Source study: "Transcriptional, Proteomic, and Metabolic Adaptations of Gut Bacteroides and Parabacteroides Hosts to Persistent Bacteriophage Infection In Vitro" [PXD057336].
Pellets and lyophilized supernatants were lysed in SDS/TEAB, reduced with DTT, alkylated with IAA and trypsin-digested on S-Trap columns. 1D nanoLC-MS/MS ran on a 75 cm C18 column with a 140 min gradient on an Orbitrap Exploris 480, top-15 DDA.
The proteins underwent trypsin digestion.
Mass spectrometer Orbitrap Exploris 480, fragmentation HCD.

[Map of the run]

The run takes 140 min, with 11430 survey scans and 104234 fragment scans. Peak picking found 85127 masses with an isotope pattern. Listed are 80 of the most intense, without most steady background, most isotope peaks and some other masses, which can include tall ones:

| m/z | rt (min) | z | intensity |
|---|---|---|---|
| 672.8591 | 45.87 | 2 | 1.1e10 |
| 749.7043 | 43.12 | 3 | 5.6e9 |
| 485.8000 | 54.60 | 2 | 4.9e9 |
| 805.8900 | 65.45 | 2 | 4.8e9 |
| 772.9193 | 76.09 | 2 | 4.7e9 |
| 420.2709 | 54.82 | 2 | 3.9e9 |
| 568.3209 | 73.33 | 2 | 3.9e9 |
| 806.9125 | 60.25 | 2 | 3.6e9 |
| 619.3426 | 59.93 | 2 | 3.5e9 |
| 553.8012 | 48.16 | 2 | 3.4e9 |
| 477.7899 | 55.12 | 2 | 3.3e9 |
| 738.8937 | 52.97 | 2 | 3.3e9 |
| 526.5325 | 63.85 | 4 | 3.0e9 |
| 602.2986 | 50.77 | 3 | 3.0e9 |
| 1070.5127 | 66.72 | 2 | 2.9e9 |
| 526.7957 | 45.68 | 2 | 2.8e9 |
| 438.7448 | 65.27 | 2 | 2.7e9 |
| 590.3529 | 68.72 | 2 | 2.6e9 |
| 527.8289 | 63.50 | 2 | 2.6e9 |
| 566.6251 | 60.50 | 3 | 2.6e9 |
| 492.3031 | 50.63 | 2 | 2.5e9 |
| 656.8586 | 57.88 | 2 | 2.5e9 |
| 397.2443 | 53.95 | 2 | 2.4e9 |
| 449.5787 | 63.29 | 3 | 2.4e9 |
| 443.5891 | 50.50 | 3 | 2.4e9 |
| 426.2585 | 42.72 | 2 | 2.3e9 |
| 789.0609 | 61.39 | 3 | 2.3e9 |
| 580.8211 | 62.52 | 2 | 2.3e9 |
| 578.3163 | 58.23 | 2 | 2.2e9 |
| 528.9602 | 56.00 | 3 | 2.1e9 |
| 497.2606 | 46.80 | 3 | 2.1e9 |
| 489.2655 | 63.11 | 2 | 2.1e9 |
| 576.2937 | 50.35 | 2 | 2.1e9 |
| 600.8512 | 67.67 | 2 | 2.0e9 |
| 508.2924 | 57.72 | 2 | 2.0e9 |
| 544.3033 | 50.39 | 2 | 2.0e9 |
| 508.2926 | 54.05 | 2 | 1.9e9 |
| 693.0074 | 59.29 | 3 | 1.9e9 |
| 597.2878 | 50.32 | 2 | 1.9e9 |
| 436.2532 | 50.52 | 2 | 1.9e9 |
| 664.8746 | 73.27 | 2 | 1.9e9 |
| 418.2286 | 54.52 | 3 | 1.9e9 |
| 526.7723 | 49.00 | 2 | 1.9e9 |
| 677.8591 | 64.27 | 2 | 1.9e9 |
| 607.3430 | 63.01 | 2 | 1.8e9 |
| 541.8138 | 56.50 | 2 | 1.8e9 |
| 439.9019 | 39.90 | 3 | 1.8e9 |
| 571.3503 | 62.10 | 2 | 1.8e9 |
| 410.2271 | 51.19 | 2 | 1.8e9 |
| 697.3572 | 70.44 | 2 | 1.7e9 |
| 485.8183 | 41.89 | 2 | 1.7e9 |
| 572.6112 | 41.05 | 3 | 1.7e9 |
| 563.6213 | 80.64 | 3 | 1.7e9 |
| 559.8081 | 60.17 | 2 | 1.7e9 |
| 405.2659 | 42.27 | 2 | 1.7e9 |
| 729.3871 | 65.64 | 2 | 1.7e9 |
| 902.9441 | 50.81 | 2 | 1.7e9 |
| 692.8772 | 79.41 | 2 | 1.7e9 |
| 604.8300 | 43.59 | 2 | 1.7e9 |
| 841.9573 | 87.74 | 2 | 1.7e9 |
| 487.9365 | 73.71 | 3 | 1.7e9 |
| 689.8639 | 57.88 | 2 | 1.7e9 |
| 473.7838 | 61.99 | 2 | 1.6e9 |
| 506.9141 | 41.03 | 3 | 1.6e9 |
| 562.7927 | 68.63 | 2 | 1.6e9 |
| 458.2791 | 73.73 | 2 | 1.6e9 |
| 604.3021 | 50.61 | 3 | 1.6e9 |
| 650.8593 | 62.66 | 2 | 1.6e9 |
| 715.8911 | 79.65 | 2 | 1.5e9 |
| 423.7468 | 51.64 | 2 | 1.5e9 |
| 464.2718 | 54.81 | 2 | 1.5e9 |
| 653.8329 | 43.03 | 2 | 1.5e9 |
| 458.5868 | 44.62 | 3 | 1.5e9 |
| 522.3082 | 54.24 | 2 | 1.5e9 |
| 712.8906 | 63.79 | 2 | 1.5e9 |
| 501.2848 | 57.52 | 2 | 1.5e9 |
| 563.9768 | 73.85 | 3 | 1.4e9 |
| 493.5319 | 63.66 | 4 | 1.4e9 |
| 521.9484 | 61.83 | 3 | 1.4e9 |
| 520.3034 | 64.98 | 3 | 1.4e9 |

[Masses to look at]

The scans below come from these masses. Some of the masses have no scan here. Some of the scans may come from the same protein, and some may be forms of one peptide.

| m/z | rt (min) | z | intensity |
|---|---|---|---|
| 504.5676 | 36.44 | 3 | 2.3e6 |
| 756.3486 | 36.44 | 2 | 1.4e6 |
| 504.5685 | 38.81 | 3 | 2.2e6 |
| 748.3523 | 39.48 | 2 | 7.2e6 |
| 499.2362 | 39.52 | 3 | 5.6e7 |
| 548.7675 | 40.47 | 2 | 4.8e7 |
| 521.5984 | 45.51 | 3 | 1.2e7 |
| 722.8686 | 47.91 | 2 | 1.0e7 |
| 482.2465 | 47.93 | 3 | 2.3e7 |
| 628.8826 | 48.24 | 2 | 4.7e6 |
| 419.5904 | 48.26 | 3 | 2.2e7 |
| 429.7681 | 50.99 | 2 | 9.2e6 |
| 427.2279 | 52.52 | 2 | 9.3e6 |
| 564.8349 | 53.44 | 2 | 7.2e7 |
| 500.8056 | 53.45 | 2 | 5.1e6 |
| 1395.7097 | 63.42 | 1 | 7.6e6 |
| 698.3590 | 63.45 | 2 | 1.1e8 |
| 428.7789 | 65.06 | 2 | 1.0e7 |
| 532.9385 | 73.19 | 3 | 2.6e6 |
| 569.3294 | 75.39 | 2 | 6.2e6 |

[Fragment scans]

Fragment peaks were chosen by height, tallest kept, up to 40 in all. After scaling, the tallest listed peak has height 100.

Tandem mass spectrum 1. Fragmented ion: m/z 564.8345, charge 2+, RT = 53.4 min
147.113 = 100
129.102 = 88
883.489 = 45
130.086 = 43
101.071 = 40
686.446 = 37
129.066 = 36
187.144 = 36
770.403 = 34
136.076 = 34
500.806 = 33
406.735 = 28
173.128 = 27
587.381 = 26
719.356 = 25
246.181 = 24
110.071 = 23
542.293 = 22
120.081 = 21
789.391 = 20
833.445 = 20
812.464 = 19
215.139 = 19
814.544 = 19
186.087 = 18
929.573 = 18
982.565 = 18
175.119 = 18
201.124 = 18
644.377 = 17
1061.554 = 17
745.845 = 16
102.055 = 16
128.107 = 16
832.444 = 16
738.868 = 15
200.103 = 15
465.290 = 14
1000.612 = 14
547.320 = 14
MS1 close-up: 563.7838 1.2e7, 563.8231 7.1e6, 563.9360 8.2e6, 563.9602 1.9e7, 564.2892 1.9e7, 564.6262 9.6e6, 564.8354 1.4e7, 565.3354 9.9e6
Possible sequences: {"GAADKVVELVK": "secure"}
Matched peaks: 101.071 [a2]; 102.055 [immonium E]; 129.066 [b2]; 129.102 [y1-H2O]; 130.086 [y1-NH3]; 147.113 [y1]; 200.103 [b3]; 246.181 [y2]; 465.290 [y8++]; 500.806 [y9++]; 542.293 [b6]; 587.381 [y5]; 686.446 [y6]; 770.403 [b8]; 814.544 [y7]; 883.489 [b9]; 929.573 [y8]; 982.565 [b10]; 1000.612 [y9]

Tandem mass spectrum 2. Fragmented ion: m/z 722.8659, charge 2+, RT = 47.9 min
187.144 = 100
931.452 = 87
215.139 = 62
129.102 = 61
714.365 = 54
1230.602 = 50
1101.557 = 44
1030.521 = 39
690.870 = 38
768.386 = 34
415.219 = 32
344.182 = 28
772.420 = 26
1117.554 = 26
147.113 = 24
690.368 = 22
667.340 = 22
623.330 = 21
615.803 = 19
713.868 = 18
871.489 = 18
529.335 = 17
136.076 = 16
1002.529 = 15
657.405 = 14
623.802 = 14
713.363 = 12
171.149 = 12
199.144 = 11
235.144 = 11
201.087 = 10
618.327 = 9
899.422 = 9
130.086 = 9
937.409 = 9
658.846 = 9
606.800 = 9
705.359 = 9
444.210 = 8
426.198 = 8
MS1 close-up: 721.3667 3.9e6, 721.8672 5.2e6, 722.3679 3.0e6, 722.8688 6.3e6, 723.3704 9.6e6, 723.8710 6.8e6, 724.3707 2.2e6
Possible sequences: {"TLEAVYTGYKGDK": "probable"}
Matched peaks: 129.102 [y1-H2O]; 130.086 [y1-NH3]; 136.076 [immonium Y]; 147.113 [y1]; 187.144 [a2]; 215.139 [b2]; 344.182 [b3]; 415.219 [b4]; 606.800 [y11-H2O++]; 615.803 [y11++]; 667.340 [y6]; 713.868 [precursor-H2O++]; 768.386 [y7]; 931.452 [y8]; 1030.521 [y9]; 1101.557 [y10]; 1230.602 [y11]
Apparently also in the isolation window: EAKDMVDGAPSVVK, charge 2, m/z 723.37; its peaks: 201.087 [b2]; 444.210 [b4]; 529.335 [y5]; 772.420 [y8]; 871.489 [y9]; 1002.529 [y10]; 1117.554 [y11]

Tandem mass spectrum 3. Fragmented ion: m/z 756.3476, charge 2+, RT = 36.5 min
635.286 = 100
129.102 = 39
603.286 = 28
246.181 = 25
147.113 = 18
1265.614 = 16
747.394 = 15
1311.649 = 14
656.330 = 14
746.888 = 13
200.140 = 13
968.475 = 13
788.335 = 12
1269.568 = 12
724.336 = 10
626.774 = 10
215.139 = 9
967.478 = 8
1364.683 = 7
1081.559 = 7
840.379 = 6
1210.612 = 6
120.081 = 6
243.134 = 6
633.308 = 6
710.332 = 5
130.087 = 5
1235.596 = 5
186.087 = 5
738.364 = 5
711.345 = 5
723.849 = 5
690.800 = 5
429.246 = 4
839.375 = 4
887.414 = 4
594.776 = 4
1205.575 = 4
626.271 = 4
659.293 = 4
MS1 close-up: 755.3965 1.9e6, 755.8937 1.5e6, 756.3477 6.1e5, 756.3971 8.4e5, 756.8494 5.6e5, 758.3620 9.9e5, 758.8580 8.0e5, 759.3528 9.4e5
Possible sequences: {"IEPGNNVEEAHM[Oxidation]R": "probable"}
Matched peaks: 215.139 [a2]; 243.134 [b2]; 603.286 [y11-CH4SO++]; 626.774 [y11-NH3++]; 635.286 [y11++]; 659.293 [y5]; 690.800 [y12-H2O++]; 724.336 [y6-CH4SO]; 788.335 [y6]; 1269.568 [y11]

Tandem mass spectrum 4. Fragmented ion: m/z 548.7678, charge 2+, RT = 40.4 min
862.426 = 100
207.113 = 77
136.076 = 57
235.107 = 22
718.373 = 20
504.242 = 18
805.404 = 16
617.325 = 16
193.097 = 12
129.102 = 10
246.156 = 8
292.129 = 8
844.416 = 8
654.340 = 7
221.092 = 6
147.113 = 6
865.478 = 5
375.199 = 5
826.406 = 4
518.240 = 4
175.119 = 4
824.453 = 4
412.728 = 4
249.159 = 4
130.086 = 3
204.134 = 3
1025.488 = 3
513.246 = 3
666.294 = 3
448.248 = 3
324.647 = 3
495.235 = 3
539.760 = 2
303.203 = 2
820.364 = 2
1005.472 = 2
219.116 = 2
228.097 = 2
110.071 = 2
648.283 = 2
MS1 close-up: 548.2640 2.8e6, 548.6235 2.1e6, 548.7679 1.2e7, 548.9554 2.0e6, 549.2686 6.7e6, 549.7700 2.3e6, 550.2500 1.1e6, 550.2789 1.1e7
Possible sequences: {"AYGSTIEEAR": "secure"}
Matched peaks: 136.076 [immonium Y]; 175.119 [y1]; 193.097 [internal-YG-CO]; 207.113 [a2]; 221.092 [internal-YG]; 235.107 [b2]; 246.156 [y2]; 292.129 [b3]; 375.199 [y3]; 504.242 [y4]; 513.246 [y9++]; 539.760 [precursor-H2O++]; 617.325 [y5]; 718.373 [y6]; 805.404 [y7]; 844.416 [y8-H2O]; 862.426 [y8]; 1025.488 [y9]

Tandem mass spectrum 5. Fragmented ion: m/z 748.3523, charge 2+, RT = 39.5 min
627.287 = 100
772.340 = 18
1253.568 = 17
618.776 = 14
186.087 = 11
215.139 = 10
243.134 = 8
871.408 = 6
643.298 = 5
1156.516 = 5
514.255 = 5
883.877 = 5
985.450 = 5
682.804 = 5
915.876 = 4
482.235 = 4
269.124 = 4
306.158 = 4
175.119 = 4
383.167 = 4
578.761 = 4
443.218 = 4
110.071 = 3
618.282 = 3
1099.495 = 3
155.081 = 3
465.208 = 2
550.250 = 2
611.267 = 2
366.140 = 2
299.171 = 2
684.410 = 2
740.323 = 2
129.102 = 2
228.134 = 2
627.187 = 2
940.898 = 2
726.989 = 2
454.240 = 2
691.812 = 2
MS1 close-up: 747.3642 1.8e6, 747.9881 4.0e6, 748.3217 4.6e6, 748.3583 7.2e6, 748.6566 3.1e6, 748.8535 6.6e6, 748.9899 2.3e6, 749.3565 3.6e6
Compared with scan 3, this peptide measures about 15.99 Da lighter. The peaks in common include that scan's b2. Moved by the same mass, divided by the ion's charge: that scan's y5 to 643.298, y6 to 772.340, y11 to 1253.568, y11++ to 627.287.
Possible sequences: {"IEPGNNVEEAHMR": "secure"}
Matched peaks: 110.071 [immonium H]; 155.081 [internal-PG]; 175.119 [y1]; 215.139 [a2]; 243.134 [b2]; 269.124 [internal-PGN]; 306.158 [y2]; 383.167 [internal-PGNN]; 443.218 [y3]; 482.235 [internal-PGNNV]; 514.255 [y4]; 550.250 [y9++]; 578.761 [y10++]; 618.282 [y11-H2O++]; 618.776 [y11-NH3++]; 627.287 [y11++]; 643.298 [y5]; 682.804 [y12-H2O++]; 691.812 [y12++]; 772.340 [y6]; 871.408 [y7]; 985.450 [y8]; 1099.495 [y9]; 1156.516 [y10]; 1253.568 [y11]

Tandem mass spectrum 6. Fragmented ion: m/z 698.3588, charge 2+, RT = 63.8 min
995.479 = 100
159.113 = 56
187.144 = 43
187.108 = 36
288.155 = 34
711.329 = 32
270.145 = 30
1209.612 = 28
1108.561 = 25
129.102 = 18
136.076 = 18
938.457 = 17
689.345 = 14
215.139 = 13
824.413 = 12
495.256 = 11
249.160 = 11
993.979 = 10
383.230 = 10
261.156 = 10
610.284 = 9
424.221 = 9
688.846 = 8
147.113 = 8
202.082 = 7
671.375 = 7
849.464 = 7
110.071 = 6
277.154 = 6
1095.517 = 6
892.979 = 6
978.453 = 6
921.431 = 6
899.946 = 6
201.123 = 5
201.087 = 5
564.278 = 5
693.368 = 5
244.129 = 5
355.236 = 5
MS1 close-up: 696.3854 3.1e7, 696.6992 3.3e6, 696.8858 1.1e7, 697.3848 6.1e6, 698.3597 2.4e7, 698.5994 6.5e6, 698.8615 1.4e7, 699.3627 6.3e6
Possible sequences: {"SVTIGNITDAYNK": "secure"}
Matched peaks: 129.102 [y1-H2O]; 136.076 [immonium Y]; 147.113 [y1]; 159.113 [a2]; 187.108 [b2]; 187.144 [internal-TI-CO]; 201.123 [internal-VT]; 215.139 [internal-TI]; 244.129 [y2-NH3]; 261.156 [y2]; 270.145 [b3-H2O]; 288.155 [b3]; 383.230 [b4-H2O]; 424.221 [y3]; 495.256 [y4]; 610.284 [y5]; 711.329 [y6]; 824.413 [y7]; 921.431 [y8-NH3]; 938.457 [y8]; 978.453 [y9-NH3]; 995.479 [y9]; 1108.561 [y10]; 1209.612 [y11]

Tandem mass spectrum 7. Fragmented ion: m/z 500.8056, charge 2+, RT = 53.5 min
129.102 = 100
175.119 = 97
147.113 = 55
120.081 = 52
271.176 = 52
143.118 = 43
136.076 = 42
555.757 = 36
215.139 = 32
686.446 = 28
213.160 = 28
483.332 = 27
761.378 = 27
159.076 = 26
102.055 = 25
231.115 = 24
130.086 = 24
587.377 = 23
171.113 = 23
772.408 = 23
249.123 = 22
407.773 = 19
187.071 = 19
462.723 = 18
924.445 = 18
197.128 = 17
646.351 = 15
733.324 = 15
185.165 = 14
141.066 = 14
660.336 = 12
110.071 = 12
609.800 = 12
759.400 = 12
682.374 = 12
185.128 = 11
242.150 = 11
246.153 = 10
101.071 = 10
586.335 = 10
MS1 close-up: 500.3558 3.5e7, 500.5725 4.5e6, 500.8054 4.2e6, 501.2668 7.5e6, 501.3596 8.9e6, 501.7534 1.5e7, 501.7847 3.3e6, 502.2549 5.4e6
Relative to scan 1, the neutral mass is about 128.06 Da lighter. The two peak together, so the shorter may have broken off the longer in the ion source. Shared peaks include that scan's y1, y5 and y6.
Possible sequences: {"ADKVVELVK": "secure"}
Matched peaks: 102.055 [immonium E]; 129.102 [y1-H2O]; 130.086 [y1-NH3]; 147.113 [y1]; 159.076 [a2]; 187.071 [b2]; 407.773 [y7++]; 587.377 [y5]; 686.446 [y6]

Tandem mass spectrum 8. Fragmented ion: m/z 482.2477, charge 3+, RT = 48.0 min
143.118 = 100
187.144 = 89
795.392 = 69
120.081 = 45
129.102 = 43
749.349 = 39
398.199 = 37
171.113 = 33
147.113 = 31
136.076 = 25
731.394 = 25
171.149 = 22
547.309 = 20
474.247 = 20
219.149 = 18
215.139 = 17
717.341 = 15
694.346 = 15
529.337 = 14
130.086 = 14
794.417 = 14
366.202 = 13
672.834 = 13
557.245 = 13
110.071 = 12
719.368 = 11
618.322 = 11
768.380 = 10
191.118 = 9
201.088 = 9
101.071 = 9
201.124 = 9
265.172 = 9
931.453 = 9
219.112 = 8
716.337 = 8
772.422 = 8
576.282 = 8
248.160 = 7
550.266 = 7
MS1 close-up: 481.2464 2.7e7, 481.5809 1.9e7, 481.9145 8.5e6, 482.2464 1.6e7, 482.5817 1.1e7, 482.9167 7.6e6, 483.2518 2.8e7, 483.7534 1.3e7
Same neutral mass as scan 2, at another charge and at about the same time. Recurring here: that scan's b2, y1, y7 and y8.
Possible sequences: {"TLEAVYTGYKGDK": "probable"}
Matched peaks: 129.102 [y1-H2O]; 130.086 [y1-NH3]; 136.076 [immonium Y]; 147.113 [y1]; 187.144 [a2]; 215.139 [b2]; 768.380 [y7]; 931.453 [y8]

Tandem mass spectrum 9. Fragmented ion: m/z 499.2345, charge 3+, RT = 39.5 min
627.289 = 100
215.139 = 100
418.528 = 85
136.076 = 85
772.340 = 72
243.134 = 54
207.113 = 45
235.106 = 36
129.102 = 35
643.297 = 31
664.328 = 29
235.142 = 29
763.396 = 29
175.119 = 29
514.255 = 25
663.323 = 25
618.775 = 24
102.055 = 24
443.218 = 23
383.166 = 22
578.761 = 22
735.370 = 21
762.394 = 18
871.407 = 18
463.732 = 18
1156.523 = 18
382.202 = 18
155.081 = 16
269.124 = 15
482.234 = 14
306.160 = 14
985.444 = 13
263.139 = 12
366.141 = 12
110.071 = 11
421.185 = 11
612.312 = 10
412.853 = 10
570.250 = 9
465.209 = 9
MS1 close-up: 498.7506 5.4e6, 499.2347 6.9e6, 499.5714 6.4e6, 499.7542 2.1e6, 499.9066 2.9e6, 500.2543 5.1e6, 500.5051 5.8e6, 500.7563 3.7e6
Same neutral mass as scan 5, in a different charge state and at about the same time. The peaks in common include that scan's y4, y5, y6, y7, y8, y10, y10++ and y11++.
Possible sequences: {"IEPGNNVEEAHMR": "secure"}
Matched peaks: 102.055 [immonium E]; 110.071 [immonium H]; 155.081 [internal-PG]; 175.119 [y1]; 215.139 [a2]; 243.134 [b2]; 269.124 [internal-PGN]; 306.160 [y2]; 383.166 [internal-PGNN]; 418.528 [y11+++]; 443.218 [y3]; 482.234 [internal-PGNNV]; 514.255 [y4]; 570.250 [y10-NH3++]; 578.761 [y10++]; 618.775 [y11-NH3++]; 627.289 [y11++]; 643.297 [y5]; 772.340 [y6]; 871.407 [y7]; 985.444 [y8]; 1156.523 [y10]

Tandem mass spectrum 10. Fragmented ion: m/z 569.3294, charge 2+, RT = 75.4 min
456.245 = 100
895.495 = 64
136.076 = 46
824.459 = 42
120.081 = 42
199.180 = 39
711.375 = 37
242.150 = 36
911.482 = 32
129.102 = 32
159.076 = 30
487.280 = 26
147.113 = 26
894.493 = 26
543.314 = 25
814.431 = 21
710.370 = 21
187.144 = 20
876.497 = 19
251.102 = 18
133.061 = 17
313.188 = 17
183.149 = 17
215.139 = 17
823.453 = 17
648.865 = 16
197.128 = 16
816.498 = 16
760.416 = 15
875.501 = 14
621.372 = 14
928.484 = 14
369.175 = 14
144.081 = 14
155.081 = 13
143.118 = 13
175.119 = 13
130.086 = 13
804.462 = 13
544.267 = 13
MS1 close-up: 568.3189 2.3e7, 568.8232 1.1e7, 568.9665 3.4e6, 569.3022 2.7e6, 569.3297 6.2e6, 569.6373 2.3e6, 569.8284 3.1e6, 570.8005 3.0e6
Possible sequences: {"LLPGVDPDALK": "probable"}
Matched peaks: 129.102 [y1-H2O]; 130.086 [y1-NH3]; 147.113 [y1]; 199.180 [a2]; 369.175 [internal-PGVD]; 456.245 [y9++]; 543.314 [y5]; 814.431 [y8]; 911.482 [y9]
Apparently also in the isolation window: AGIALTDTFVK, charge 2, m/z 568.32; its peaks: 242.150 [b3]; 313.188 [b4]; 710.370 [y6]; 823.453 [y7]; 894.493 [y8]

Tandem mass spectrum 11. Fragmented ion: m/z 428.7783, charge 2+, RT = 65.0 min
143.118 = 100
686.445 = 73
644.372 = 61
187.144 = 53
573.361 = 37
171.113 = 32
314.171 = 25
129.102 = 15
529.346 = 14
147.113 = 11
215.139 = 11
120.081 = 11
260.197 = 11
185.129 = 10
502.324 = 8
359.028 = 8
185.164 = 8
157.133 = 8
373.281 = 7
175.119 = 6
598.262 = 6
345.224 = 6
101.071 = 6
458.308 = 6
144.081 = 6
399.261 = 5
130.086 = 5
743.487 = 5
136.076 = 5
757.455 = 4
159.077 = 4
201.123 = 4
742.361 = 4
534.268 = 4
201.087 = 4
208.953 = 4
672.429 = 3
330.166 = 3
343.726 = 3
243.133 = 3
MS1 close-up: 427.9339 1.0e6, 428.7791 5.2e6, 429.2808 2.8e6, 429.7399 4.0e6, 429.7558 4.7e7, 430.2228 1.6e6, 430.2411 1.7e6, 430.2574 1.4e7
Possible sequences: {"AVIAELIK": "secure"}
Matched peaks: 129.102 [y1-H2O]; 130.086 [y1-NH3]; 143.118 [a2]; 147.113 [y1]; 157.133 [internal-IA-CO]; 171.113 [b2]; 185.129 [internal-IA]; 201.087 [internal-AE]; 243.133 [internal-EL]; 260.197 [y2]; 314.171 [internal-IAE]; 343.726 [y6++]; 373.281 [y3]; 502.324 [y4]; 573.361 [y5]; 686.445 [y6]
Apparently also in the isolation window: TLDALGLR, charge 2, m/z 429.76; its peaks: 175.119 [y1]; 215.139 [b2]; 330.166 [b3]; 345.224 [y3]; 458.308 [y4]; 529.346 [y5]; 644.372 [y6]; 757.455 [y7]

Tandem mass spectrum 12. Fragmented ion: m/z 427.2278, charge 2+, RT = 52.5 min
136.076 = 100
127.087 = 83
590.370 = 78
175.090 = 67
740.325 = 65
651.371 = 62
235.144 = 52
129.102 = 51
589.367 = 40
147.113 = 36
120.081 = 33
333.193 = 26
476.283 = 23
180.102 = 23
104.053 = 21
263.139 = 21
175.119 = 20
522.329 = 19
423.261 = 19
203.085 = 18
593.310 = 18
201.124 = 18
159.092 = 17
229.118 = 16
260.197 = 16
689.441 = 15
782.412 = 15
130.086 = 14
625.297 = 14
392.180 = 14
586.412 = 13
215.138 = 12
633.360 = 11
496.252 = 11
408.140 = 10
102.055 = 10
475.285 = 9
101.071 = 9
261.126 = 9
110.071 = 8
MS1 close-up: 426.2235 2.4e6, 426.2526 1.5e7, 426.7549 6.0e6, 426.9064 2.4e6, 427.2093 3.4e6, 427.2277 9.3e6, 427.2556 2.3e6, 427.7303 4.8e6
Possible sequences: {"AMEVYLK": "secure"}
Matched peaks: 102.055 [immonium E]; 104.053 [immonium M]; 129.102 [y1-H2O]; 130.086 [y1-NH3]; 136.076 [immonium Y]; 147.113 [y1]; 175.090 [a2]; 203.085 [b2]; 260.197 [y2]; 392.180 [internal-EVY]; 423.261 [y3]; 522.329 [y4]; 633.360 [y5-H2O]; 651.371 [y5]; 782.412 [y6]

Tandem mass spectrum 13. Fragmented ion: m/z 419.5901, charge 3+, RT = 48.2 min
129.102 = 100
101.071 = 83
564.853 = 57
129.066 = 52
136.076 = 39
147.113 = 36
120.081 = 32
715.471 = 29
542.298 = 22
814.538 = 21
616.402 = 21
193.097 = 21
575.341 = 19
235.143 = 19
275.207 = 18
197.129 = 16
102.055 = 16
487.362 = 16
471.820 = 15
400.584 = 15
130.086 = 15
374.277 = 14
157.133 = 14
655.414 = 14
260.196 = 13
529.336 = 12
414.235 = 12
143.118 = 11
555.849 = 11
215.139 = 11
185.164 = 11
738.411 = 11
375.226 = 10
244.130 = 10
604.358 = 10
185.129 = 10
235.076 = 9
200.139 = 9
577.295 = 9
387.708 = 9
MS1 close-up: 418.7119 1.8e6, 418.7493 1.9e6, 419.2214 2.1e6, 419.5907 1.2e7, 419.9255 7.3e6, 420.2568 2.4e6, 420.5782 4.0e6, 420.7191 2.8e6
Compared with scan 1, this peptide measures about 128.09 Da heavier. Shared peaks include that scan's b2, b6 and y1. Shifted by that mass, divided by the ion's charge: that scan's y2 to 374.277 (y3 here), y5 to 715.471 (y6 here), y6 to 814.538 (y7 here), y8++ to 529.336 (y9++ here), y9++ to 564.853 (y10++ here).
Possible sequences: {"GAADKVVELVKK": "secure"}
Matched peaks: 101.071 [a2]; 102.055 [immonium E]; 129.066 [b2]; 129.102 [y1-H2O]; 130.086 [y1-NH3]; 147.113 [y1]; 244.130 [internal-DK]; 275.207 [y2]; 374.277 [y3]; 400.584 [y11+++]; 414.235 [internal-ADKV]; 471.820 [y8++]; 487.362 [y4]; 529.336 [y9++]; 542.298 [b6]; 555.849 [y10-H2O++]; 564.853 [y10++]; 616.402 [y5]; 715.471 [y6]; 814.538 [y7]

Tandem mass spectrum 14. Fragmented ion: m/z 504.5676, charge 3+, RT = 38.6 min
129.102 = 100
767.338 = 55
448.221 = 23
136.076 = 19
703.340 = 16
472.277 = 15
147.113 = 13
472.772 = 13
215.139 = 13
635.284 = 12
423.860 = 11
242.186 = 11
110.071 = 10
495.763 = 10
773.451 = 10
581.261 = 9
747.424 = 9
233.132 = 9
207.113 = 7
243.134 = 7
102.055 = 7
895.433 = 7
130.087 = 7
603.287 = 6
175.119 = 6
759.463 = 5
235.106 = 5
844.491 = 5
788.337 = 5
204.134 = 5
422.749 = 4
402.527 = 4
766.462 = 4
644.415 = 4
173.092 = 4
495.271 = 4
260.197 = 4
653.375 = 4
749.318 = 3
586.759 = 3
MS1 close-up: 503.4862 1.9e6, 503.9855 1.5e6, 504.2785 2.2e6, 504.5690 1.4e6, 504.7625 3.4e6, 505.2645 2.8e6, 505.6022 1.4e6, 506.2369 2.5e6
The same neutral mass as scan 3, in a different charge state, but 2 min later. The peaks in common include scan 3's b2, y6 and y11++.
Possible sequences: {"IEPGNNVEEAHM[Oxidation]R": "probable"}
Matched peaks: 102.055 [immonium E]; 110.071 [immonium H]; 175.119 [y1]; 215.139 [a2]; 243.134 [b2]; 423.860 [y11+++]; 586.759 [y10++]; 603.287 [y11-CH4SO++]; 635.284 [y11++]; 788.337 [y6]

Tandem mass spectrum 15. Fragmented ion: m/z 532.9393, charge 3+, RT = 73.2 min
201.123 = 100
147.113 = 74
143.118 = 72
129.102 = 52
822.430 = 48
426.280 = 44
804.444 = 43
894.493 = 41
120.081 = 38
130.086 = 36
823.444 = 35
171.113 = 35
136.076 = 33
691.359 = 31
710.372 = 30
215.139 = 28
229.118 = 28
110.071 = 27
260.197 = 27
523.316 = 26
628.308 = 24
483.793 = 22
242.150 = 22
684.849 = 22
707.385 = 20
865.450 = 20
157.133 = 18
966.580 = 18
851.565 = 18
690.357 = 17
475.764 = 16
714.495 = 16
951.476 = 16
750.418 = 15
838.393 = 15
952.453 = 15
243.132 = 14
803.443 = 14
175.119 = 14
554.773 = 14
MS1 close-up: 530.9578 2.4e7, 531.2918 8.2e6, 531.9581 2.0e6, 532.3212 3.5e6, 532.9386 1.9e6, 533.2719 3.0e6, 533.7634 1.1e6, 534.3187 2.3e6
Possible sequences: {"DILFDQN[Deamidated]GKYNLR": "probable"}
Matched peaks: 120.081 [immonium F]; 136.076 [immonium Y]; 175.119 [y1]; 201.123 [a2]; 229.118 [b2]; 554.773 [y9++]; 628.308 [y10++]; 684.849 [y11++]; 750.418 [y6]; 865.450 [y7]

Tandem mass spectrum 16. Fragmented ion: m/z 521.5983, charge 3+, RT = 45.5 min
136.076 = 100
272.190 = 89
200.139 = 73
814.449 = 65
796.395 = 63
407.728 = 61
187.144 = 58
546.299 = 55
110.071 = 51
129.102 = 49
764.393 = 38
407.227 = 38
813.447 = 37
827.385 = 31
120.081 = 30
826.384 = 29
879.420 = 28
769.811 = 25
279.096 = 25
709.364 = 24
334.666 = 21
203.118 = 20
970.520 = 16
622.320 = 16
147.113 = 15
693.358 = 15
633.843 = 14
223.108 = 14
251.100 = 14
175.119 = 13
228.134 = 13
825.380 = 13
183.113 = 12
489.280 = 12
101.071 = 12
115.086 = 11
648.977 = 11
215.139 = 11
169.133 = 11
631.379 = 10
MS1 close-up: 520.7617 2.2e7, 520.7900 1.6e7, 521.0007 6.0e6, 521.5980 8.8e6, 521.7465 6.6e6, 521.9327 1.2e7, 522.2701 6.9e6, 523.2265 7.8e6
Possible sequences: {"PKDETPVSYGLNSR": "probable"}
Matched peaks: 136.076 [immonium Y]; 175.119 [y1]; 334.666 [b6++]; 489.280 [y4]; 546.299 [y5]; 709.364 [y6]; 796.395 [y7]

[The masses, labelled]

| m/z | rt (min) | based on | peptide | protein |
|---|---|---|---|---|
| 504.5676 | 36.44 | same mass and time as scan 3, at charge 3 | IEPGNNVEEAHM[Oxidation]R | Dihydrofolate reductase (A0A412P7R9) |
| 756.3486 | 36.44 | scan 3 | IEPGNNVEEAHM[Oxidation]R | Dihydrofolate reductase (A0A412P7R9) |
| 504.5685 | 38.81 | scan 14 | IEPGNNVEEAHM[Oxidation]R | Dihydrofolate reductase (A0A412P7R9) |
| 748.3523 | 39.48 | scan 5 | IEPGNNVEEAHMR | Dihydrofolate reductase (A0A412P7R9) |
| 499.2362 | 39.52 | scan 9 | IEPGNNVEEAHMR | Dihydrofolate reductase (A0A412P7R9) |
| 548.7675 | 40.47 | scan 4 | AYGSTIEEAR | Dihydrofolate reductase (A0A412P7R9) |
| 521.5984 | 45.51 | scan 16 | PKDETPVSYGLNSR | Dihydrofolate reductase (A0A412P7R9) |
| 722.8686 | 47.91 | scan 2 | TLEAVYTGYKGDK | Dihydrofolate reductase (A0A412P7R9) |
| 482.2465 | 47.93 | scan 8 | TLEAVYTGYKGDK | Dihydrofolate reductase (A0A412P7R9) |
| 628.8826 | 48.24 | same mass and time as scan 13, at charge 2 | GAADKVVELVKK | Dihydrofolate reductase (A0A412P7R9) |
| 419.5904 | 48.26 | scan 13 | GAADKVVELVKK | Dihydrofolate reductase (A0A412P7R9) |
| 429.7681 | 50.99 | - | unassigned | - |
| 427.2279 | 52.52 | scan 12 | AMEVYLK | Dihydrofolate reductase (A0A412P7R9) |
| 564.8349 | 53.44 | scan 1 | GAADKVVELVK | Dihydrofolate reductase (A0A412P7R9) |
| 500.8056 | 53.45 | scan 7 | ADKVVELVK | Dihydrofolate reductase (A0A412P7R9) |
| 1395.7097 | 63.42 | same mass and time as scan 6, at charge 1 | SVTIGNITDAYNK | Dihydrofolate reductase (A0A412P7R9) |
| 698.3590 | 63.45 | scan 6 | SVTIGNITDAYNK | Dihydrofolate reductase (A0A412P7R9) |
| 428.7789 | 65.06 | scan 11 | AVIAELIK | Dihydrofolate reductase (A0A412P7R9) |
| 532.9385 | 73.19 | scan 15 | DILFDQN[Deamidated]GKYNLR | Dihydrofolate reductase (A0A412P7R9) |
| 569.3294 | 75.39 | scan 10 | LLPGVDPDALK | Dihydrofolate reductase (A0A412P7R9) |

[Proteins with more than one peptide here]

- Scans 1, 2, 3, 4, 5, 6, 7, 8, 9, 10, 11, 12, 13, 14, 15 and 16: 12 peptides of Dihydrofolate reductase (DWX27_14270, A0A412P7R9, Bacteroides intestinalis). These scans cover residues 73-85, 89-101, 108-114, 216-229, 273-280, 406-418, 464-484, 529-541 and 554-565 of its 681 residues.